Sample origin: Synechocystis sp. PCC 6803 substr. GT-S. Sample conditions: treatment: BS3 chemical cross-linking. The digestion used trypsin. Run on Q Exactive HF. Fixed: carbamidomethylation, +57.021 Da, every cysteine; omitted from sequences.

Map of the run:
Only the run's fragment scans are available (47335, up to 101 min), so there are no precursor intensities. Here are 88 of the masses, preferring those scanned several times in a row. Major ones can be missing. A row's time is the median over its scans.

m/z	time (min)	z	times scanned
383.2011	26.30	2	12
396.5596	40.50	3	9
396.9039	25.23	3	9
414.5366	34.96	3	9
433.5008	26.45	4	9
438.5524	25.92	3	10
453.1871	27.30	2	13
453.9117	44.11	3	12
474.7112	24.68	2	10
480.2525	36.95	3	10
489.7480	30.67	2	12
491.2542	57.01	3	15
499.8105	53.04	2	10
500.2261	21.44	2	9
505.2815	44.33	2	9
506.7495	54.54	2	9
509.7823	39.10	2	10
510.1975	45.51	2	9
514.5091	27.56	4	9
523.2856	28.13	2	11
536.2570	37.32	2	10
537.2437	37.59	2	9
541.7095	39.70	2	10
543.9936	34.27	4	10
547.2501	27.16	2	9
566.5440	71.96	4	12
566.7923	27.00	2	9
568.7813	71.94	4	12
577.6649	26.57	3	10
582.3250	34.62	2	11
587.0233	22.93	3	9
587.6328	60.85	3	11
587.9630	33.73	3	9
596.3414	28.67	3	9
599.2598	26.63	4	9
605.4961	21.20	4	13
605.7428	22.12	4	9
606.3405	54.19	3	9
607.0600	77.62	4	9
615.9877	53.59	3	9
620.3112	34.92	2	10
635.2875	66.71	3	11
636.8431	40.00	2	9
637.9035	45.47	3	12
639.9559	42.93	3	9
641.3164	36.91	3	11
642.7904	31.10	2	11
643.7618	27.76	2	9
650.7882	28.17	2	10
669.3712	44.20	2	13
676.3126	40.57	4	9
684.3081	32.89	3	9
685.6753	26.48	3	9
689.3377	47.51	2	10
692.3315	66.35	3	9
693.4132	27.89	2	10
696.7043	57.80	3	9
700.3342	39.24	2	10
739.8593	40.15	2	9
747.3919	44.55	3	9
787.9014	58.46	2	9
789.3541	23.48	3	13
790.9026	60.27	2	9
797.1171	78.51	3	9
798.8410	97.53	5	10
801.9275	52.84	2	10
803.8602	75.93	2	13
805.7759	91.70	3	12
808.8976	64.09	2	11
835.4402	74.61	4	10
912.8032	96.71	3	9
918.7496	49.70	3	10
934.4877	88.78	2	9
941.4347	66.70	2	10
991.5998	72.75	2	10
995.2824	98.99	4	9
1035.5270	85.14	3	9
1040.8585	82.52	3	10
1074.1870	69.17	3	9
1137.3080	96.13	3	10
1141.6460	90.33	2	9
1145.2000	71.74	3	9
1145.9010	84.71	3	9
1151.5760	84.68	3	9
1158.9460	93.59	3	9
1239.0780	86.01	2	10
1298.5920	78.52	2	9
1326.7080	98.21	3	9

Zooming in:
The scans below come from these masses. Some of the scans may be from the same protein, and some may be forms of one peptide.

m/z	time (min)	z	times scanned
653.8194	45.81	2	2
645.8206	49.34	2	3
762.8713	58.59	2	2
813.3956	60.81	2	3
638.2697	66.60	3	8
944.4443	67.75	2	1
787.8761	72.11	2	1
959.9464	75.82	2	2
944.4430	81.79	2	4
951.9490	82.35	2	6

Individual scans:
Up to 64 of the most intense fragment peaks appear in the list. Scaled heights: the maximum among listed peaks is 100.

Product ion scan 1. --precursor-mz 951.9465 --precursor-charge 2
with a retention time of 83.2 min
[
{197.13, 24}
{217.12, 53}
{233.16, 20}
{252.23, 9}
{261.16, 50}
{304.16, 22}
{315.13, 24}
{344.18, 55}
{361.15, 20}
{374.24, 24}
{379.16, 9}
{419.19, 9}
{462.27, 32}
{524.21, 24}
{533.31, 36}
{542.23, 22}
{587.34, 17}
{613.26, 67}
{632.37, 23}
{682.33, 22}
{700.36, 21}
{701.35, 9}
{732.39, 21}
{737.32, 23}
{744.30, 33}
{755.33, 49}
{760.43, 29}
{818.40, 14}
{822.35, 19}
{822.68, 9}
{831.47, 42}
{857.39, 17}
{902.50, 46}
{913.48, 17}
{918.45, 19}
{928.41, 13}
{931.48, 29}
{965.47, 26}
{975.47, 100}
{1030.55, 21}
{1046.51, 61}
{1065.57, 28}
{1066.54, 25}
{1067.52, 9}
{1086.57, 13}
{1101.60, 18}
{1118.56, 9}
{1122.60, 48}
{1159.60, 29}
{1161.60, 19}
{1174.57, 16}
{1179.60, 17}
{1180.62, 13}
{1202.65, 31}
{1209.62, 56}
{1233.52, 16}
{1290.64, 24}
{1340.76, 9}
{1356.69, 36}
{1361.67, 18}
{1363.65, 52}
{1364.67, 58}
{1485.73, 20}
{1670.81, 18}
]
Fragment matches: y2+ = 304.16 | int(AGDA) = 315.13 | b3-H2O+ = 361.15 | b3+ = 379.16 | y3+ = 419.19 | b4-H2O+ = 524.21 | b4+ = 542.23 | b5+ = 613.26 | y6+ = 732.39 | b6+ = 744.30 | b7+ = 857.39 | y8+ = 918.45 | b8+ = 928.41 | y9+ = 975.47 | y10+ = 1046.51 | y11+ = 1159.60 | y12+ = 1290.64 | y13+ = 1361.67
Putative peptide: (carb)-YATYAMLAGDASILDER
Probability: 0.85
Source protein: Allophycocyanin beta chain (apcB, Q01952)

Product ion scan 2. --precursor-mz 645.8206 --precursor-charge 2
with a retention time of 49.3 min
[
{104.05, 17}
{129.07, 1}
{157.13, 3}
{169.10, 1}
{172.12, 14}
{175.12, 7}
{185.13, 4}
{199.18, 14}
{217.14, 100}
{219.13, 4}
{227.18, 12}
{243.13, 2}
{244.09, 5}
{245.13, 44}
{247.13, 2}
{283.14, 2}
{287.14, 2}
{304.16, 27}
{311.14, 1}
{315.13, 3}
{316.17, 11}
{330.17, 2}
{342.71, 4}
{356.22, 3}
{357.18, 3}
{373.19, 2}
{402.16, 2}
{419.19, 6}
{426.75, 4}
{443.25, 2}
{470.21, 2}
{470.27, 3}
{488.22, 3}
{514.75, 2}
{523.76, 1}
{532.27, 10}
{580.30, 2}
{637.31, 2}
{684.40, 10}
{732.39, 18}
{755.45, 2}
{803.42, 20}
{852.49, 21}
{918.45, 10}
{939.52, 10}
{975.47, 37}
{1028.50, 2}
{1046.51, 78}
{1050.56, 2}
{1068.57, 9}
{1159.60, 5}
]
Against scan 1, this peptide measures about 612.25 Da lighter. Shared peaks include scan 1's y2+, y3+, y6+, y8+, y9+, y10+ and y11+. Moved by the same mass: that scan's b7+ to 245.13 (b2+ here), b8+ to 316.17 (b3+ here).
Fragment matches: imm(M) = 104.05 | int(AG) = 129.07 | int(LA-CO) = 157.13 | y1+ = 175.12 | int(LA) = 185.13 | int(IL-CO) = 199.18 | a2+ = 217.14 | int(IL) = 227.18 | int(AGD) = 244.09 | b2+ = 245.13 | y2-NH3+ = 287.14 | y2+ = 304.16 | int(AGDA) = 315.13 | b3+ = 316.17 | int(LAGD) = 357.18 | b4+ = 373.19 | y3-NH3+ = 402.16 | y3+ = 419.19 | b5-H2O+ = 470.21 | b5+ = 488.22 | y10-H2O++ = 514.75 | y10++ = 523.76 | y4+ = 532.27 | y11++ = 580.30 | prec-NH3++ = 637.31 | y6+ = 732.39 | y7+ = 803.42 | y8+ = 918.45 | y9+ = 975.47 | y10-H2O+ = 1028.50 | y10+ = 1046.51 | y11+ = 1159.60
Putative peptide: MLAGDASILDER
Probability: 0.99
Source protein: Allophycocyanin beta chain (apcB, Q01952)

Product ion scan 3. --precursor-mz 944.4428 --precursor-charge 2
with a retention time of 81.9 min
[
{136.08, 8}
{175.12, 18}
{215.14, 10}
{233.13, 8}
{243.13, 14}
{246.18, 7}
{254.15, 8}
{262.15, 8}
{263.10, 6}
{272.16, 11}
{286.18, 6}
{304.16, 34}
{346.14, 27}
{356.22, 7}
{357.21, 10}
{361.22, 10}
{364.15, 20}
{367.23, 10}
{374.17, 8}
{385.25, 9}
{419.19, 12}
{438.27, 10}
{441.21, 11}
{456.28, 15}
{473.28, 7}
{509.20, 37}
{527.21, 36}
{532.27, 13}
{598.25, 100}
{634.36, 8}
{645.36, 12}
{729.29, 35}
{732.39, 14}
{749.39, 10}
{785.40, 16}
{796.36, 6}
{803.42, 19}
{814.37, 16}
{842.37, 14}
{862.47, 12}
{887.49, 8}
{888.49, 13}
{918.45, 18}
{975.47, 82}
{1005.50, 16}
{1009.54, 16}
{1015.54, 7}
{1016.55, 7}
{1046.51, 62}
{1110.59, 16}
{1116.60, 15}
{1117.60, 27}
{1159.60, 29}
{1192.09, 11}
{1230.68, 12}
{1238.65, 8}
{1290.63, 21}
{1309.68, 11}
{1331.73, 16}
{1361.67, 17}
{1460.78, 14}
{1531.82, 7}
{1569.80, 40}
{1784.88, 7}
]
Against scan 1, this peptide measures about 15.01 Da lighter. Recurring here: that scan's y3+, y6+, y8+, y9+, y10+, y11+, y12+ and y13+. Moved by the same mass: that scan's b3+ to 364.15, b4+ to 527.21, b5+ to 598.25, b6+ to 729.29, b7+ to 842.37.
Fragment matches: imm(Y) = 136.08 | y1+ = 175.12 | int(ASI-H2O) = 254.15 | b2+ = 263.10 | int(ASI) = 272.16 | y2+ = 304.16 | b3-H2O+ = 346.14 | b3+ = 364.15 | int(ASIL) = 385.25 | y3+ = 419.19 | b4-H2O+ = 509.20 | b4+ = 527.21 | y4+ = 532.27 | b5+ = 598.25 | y5+ = 645.36 | b6+ = 729.29 | y6+ = 732.39 | y7+ = 803.42 | a7+ = 814.37 | b7+ = 842.37 | y8+ = 918.45 | y9+ = 975.47 | y10+ = 1046.51 | y11+ = 1159.60 | y12+ = 1290.63 | y13+ = 1361.67
Putative peptide: (fo)-YATYAMLAGDASILDER
Probability: 0.90
Source protein: Allophycocyanin beta chain (apcB, Q01952)

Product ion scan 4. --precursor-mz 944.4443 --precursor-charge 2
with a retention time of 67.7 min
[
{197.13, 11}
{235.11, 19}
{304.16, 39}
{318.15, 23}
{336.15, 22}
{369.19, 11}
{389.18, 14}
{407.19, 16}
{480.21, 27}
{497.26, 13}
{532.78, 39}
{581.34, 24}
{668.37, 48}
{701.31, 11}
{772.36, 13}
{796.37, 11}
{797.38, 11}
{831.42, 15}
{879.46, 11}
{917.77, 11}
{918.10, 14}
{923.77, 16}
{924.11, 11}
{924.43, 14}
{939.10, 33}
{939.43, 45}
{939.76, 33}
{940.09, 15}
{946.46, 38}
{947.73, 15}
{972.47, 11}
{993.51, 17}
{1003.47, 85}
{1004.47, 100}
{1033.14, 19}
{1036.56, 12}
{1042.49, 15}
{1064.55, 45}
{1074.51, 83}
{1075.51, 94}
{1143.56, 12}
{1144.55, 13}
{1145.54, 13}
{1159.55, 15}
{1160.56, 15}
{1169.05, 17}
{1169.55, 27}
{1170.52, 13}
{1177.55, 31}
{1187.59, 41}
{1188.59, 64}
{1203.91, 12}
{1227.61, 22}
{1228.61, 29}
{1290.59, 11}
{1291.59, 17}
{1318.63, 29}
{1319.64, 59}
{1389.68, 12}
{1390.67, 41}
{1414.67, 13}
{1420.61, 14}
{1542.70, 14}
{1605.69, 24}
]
Fragment matches: b2+ = 235.11 | y2+ = 304.16 | b3-H2O+ = 318.15 | b3+ = 336.15 | int(ATYA) = 407.19 | b7-H2O+ = 796.37 | b7-H2O+ 13C = 797.38 | y7+ = 831.42 | b9-H2O+ = 924.43 | y8+ = 946.46 | y9+ = 1003.47 | y9+ 13C = 1004.47 | y10+ = 1074.51 | y10+ 13C = 1075.51 | y11+ = 1187.59 | y12+ = 1318.63 | y13+ = 1389.68
Putative peptide: YATYAMLAGDAS(fo)ILDER
Probability: 0.80
Source protein: Allophycocyanin beta chain (apcB, Q01952), if the peptide is right

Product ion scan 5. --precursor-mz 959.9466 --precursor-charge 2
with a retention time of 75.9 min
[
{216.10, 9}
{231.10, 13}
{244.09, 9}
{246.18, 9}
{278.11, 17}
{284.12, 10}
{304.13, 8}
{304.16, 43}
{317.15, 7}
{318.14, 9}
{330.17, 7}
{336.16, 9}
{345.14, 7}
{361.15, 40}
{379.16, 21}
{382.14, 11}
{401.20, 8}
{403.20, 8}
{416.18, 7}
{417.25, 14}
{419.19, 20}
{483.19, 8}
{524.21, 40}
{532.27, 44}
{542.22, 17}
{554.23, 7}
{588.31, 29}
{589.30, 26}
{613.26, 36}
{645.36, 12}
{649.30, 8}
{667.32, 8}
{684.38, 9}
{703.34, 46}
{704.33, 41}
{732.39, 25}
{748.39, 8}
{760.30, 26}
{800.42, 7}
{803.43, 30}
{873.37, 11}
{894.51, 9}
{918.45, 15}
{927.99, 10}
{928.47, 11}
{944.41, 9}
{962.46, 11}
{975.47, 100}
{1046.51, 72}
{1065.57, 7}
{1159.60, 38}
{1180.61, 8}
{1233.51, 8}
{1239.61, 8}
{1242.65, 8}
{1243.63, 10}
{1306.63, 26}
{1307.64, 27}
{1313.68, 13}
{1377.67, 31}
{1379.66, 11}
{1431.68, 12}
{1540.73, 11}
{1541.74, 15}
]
Compared with scan 1, this peptide measures about 16.00 Da heavier. Shared peaks include that scan's b5+, y2+, y3+, y6+, y8+, y9+, y10+ and y11+. Shifted by that mass: scan 1's b6+ to 760.30, b7+ to 873.37, b8+ to 944.41, y12+ to 1306.63, y13+ to 1377.67.
Fragment matches: int(AGD) = 244.09 | b2+ = 278.11 | y2+ = 304.16 | int(ATY-H2O) = 318.14 | int(ATY) = 336.16 | b3-H2O+ = 361.15 | b3+ = 379.16 | int(YAM(ox)) = 382.14 | int(AM(ox)LA) = 403.20 | y3+ = 419.19 | int(TYAM(ox)) = 483.19 | b4-H2O+ = 524.21 | y4+ = 532.27 | b4+ = 542.22 | b5+ = 613.26 | y5+ = 645.36 | y6+ = 732.39 | b6+ = 760.30 | y7+ = 803.43 | b7+ = 873.37 | y8+ = 918.45 | b8+ = 944.41 | y9+ = 975.47 | y10+ = 1046.51 | y11+ = 1159.60 | y12+ = 1306.63 | y12+ 13C = 1307.64 | y13-CH4SO+ = 1313.68 | y13+ = 1377.67 | y14+ = 1540.73 | y14+ 13C = 1541.74
Putative peptide: (carb)-YATYAM(ox)LAGDASILDER
Probability: 0.90
Source protein: Allophycocyanin beta chain (apcB, Q01952)

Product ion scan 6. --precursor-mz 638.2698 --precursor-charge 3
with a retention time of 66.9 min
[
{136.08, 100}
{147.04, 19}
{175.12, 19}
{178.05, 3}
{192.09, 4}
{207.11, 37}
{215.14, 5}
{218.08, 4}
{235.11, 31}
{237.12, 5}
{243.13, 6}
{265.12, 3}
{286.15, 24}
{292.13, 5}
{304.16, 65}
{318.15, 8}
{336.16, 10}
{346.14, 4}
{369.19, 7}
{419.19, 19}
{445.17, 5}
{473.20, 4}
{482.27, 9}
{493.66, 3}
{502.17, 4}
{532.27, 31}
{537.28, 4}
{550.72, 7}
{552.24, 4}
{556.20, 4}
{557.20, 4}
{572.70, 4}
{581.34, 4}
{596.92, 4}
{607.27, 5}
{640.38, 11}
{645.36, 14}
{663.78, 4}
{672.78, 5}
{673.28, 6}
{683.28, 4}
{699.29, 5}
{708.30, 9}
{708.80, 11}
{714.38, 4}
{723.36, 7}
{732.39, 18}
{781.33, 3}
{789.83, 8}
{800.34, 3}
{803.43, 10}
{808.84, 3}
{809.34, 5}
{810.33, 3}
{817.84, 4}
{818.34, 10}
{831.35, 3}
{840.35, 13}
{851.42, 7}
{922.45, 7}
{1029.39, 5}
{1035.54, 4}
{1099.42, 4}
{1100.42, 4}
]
Compared with scan 1, the neutral mass is about 9.91 Da heavier. The peaks in common include that scan's y2+, y3+ and y6+.
Fragment matches: imm(Y) = 136.08 | y1+ = 175.12 | a2+ = 207.11 | b2+ = 235.11 | int(TY-CO) = 237.12 | int(TY) = 265.12 | y2-H2O+ = 286.15 | y2+ = 304.16 | b3-H2O+ = 318.15 | b3+ = 336.16 | y3+ = 419.19 | y4+ = 532.27 | b5-H2O+ = 552.24 | y5+ = 645.36 | b6-H2O+ = 683.28 | y6-H2O+ = 714.38 | y6+ = 732.39 | y7+ = 803.43 | y10+ = 1099.42 | y10+ 13C = 1100.42
Putative peptide: YATYAMLAGDASILDER and an iron(III) ion in place of three protons (+52.911 Da), position not fixed by the fragments
Probability: 0.90
Source protein: Allophycocyanin beta chain (apcB, Q01952)

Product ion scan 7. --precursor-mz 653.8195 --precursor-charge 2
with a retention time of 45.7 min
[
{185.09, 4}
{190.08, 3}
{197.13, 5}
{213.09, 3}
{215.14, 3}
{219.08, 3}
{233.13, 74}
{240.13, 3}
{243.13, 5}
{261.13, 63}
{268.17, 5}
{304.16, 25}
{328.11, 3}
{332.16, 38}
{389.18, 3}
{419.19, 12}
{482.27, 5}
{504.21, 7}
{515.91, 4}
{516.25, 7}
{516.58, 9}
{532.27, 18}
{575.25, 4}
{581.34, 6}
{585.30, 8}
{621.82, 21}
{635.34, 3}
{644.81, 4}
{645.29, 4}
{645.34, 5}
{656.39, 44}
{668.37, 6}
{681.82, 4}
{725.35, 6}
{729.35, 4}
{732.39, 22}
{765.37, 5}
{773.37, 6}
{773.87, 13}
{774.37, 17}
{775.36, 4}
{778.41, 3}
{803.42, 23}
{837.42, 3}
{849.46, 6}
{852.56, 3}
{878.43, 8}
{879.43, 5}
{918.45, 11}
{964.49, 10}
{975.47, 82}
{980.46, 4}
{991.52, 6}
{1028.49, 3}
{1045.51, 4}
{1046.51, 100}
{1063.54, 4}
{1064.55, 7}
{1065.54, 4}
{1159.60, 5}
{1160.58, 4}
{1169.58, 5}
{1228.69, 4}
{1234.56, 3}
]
Relative to scan 2, the neutral mass is about 16.00 Da heavier. The peaks in common include scan 2's y3+, y4+, y6+, y7+, y8+, y9+, y10+ and y11+. Moved by the same mass: that scan's b2+ to 261.13, b3+ to 332.16, b4+ to 389.18, b5+ to 504.21.
Fragment matches: b2-CH4SO+ = 197.13 | a2+ = 233.13 | b2+ = 261.13 | b3-CH4SO+ = 268.17 | y2+ = 304.16 | b3+ = 332.16 | b4+ = 389.18 | y3+ = 419.19 | b5+ = 504.21 | y4+ = 532.27 | b6+ = 575.25 | prec-CH4SO++ = 621.82 | prec-H2O++ = 644.81 | y6+ = 732.39 | b8+ = 775.36 | y7+ = 803.42 | y8+ = 918.45 | y9+ = 975.47 | y10+ = 1046.51 | y11+ = 1159.60
Putative peptide: M(ox)LAGDASILDER
Probability: 0.99
Source protein: Allophycocyanin beta chain (apcB, Q01952)

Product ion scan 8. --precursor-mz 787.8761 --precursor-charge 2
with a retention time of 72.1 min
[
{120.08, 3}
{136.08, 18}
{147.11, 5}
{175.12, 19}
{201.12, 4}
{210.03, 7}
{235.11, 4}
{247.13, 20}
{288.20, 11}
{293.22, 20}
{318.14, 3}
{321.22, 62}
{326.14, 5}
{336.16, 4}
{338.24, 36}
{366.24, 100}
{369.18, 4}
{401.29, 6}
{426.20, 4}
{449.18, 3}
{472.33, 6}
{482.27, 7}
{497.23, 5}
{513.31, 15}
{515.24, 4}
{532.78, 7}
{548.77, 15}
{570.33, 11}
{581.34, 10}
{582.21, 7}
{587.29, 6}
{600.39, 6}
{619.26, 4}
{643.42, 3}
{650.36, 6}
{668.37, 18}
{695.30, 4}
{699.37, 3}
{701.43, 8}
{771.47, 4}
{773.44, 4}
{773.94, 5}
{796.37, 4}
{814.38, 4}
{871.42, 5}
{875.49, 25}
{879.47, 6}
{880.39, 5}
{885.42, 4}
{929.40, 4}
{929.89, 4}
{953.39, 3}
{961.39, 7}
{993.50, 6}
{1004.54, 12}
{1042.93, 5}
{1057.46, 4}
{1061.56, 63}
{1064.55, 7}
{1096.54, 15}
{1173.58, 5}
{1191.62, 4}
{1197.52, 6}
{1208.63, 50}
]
Fragment matches: imm(Y) = 136.08 | b2+ = 235.11 | y2+ = 247.13 | b3-H2O+ = 318.14 | b3+ = 336.16 | b7-H2O+ = 796.37 | b7+ = 814.38 | b8+ = 885.42 | b10+ = 1057.46 | b12-H2O+ = 1197.52
Putative peptide: YATYAMLAGDASILD
Probability: 0.75
Source protein: Allophycocyanin beta chain (apcB, Q01952), if the peptide is right

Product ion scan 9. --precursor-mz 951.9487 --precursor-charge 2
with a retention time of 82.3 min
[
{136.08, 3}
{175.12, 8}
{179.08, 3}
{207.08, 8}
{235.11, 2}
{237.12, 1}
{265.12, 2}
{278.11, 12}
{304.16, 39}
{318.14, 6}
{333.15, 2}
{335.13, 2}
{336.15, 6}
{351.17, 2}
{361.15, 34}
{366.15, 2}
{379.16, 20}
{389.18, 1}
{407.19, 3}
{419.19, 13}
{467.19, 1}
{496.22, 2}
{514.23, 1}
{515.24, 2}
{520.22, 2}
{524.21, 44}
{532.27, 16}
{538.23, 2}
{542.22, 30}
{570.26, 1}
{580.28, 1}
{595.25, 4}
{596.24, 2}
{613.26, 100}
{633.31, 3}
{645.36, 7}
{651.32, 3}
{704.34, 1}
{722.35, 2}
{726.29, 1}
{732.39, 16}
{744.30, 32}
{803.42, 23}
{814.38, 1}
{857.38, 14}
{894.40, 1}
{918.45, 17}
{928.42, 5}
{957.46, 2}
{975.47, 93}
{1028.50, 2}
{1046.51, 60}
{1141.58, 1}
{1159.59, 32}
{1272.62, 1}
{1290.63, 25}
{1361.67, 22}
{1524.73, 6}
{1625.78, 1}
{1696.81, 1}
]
The same precursor as scan 1. Recurring here: that scan's y3+, y6+, y8+, y9+, y10+, y11+, y12+ and y13+.
Fragment matches: imm(Y) = 136.08 | y1+ = 175.12 | a1+ = 179.08 | b1+ = 207.08 | int(YA) = 235.11 | int(TY-CO) = 237.12 | int(TY) = 265.12 | b2+ = 278.11 | y2+ = 304.16 | int(ATY-H2O) = 318.14 | int(ATY) = 336.15 | a3+ = 351.17 | b3-H2O+ = 361.15 | int(YAM) = 366.15 | b3+ = 379.16 | int(ATYA) = 407.19 | y3+ = 419.19 | int(TYAM) = 467.19 | a4+ = 514.23 | y4-NH3+ = 515.24 | b4-H2O+ = 524.21 | y4+ = 532.27 | b4+ = 542.22 | b5-H2O+ = 595.25 | b5+ = 613.26 | y5+ = 645.36 | b6-H2O+ = 726.29 | y6+ = 732.39 | b6+ = 744.30 | y7+ = 803.42 | b7+ = 857.38 | y8+ = 918.45 | b8+ = 928.42 | y9-H2O+ = 957.46 | y9+ = 975.47 | y10-H2O+ = 1028.50 | y10+ = 1046.51 | y11-H2O+ = 1141.58 | y11+ = 1159.59 | y12-H2O+ = 1272.62 | y12+ = 1290.63 | y13+ = 1361.67 | y14+ = 1524.73 | y15+ = 1625.78 | y16+ = 1696.81
Putative peptide: (carb)-YATYAMLAGDASILDER
Probability: 0.90
Source protein: Allophycocyanin beta chain (apcB, Q01952)

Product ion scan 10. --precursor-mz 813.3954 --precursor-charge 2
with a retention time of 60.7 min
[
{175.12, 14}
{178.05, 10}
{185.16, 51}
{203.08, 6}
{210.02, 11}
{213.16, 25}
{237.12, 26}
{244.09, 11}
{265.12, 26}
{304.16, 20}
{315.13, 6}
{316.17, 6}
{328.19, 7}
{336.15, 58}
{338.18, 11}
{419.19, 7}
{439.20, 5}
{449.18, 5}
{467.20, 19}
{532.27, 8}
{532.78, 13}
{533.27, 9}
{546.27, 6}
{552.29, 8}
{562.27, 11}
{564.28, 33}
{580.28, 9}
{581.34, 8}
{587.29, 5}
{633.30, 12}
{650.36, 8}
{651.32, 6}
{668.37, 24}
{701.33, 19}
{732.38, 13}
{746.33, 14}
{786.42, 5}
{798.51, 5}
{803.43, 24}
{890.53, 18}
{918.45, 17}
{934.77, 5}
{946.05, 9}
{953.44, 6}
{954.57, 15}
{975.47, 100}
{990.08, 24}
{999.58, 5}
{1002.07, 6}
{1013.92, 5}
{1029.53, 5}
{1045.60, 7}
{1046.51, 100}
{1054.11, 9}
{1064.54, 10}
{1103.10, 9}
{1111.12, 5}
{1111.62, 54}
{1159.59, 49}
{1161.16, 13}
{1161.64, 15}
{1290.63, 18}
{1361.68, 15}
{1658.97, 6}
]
Relative to scan 2, this peptide measures about 335.15 Da heavier. Recurring here: that scan's y3+, y4+, y6+, y7+, y8+, y9+, y10+ and y11+. Moved by the same mass: scan 2's b2+ to 580.28 (b5+ here).
Fragment matches: y1+ = 175.12 | int(AM) = 203.08 | a2+ = 237.12 | int(AGD) = 244.09 | b2+ = 265.12 | y2+ = 304.16 | int(AGDA) = 315.13 | int(AML) = 316.17 | b3+ = 336.15 | y3+ = 419.19 | a4+ = 439.20 | b4-H2O+ = 449.18 | b4+ = 467.20 | y4+ = 532.27 | a5+ = 552.29 | b5-H2O+ = 562.27 | b5+ = 580.28 | b6-H2O+ = 633.30 | y6+ = 732.38 | y7+ = 803.43 | y8+ = 918.45 | y9+ = 975.47 | y10+ = 1046.51 | y11+ = 1159.59 | y12+ = 1290.63 | y13+ = 1361.68
Putative peptide: TYAMLAGDASILDER
Probability: 0.99
Source protein: Allophycocyanin beta chain (apcB, Q01952)

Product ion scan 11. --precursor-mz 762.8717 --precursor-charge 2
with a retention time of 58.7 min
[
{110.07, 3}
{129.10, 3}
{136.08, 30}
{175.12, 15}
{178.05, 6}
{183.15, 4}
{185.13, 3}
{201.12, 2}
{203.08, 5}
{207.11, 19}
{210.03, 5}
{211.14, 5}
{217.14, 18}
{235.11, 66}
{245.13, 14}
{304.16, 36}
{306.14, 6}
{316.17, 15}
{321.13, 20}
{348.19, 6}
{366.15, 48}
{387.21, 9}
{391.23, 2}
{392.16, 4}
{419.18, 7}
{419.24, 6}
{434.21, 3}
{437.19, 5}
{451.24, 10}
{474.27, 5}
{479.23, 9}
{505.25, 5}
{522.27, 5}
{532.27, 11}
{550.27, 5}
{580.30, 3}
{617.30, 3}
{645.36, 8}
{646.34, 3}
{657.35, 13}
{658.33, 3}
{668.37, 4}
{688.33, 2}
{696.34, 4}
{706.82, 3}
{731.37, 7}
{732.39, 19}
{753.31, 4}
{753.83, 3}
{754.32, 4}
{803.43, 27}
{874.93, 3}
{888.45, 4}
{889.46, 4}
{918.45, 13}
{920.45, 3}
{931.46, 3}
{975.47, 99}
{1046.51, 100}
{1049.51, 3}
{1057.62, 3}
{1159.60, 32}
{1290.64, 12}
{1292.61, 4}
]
Against scan 10, the neutral mass is about 101.05 Da lighter. Shared peaks include that scan's y4+, y6+, y7+, y8+, y9+, y10+, y11+ and y12+. Moved by the same mass: that scan's b3+ to 235.11 (b2+ here), b4+ to 366.15 (b3+ here), b5+ to 479.23 (b4+ here).
Fragment matches: imm(Y) = 136.08 | y1+ = 175.12 | int(LA) = 185.13 | int(SI) = 201.12 | int(AM) = 203.08 | a2+ = 207.11 | int(ML-CO) = 217.14 | b2+ = 235.11 | int(ML) = 245.13 | y2+ = 304.16 | int(AML) = 316.17 | b3+ = 366.15 | int(AMLA) = 387.21 | a4+ = 451.24 | b4+ = 479.23 | a5+ = 522.27 | y4+ = 532.27 | b5+ = 550.27 | y11++ = 580.30 | y5+ = 645.36 | y6+ = 732.39 | y7+ = 803.43 | y8+ = 918.45 | y9+ = 975.47 | y10+ = 1046.51 | y11+ = 1159.60 | y12+ = 1290.64
Putative peptide: YAMLAGDASILDER
Probability: 0.99
Source protein: Allophycocyanin beta chain (apcB, Q01952)

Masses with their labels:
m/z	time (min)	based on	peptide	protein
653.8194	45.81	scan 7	M(ox)LAGDASILDER	apcB
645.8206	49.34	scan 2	MLAGDASILDER	apcB
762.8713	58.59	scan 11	YAMLAGDASILDER	apcB
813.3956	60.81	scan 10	TYAMLAGDASILDER	apcB
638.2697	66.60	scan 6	YATYAMLAGDASILDER and an iron(III) ion in place of three protons (+52.911 Da), position not fixed by the fragments	apcB
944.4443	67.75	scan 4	YATYAMLAGDAS(fo)ILDER (uncertain)	apcB, if the peptide is right
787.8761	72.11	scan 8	YATYAMLAGDASILD (uncertain)	apcB, if the peptide is right
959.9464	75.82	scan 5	(carb)-YATYAM(ox)LAGDASILDER	apcB
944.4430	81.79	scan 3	(fo)-YATYAMLAGDASILDER	apcB
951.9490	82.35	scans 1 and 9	(carb)-YATYAMLAGDASILDER	apcB

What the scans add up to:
- Scans 1, 2, 3, 5, 6, 7, 9, 10 and 11: 4 peptides of Allophycocyanin beta chain (apcB, Q01952). These scans cover residues 91-107 of its 161 residues. Scans 4 and 8 may belong here too.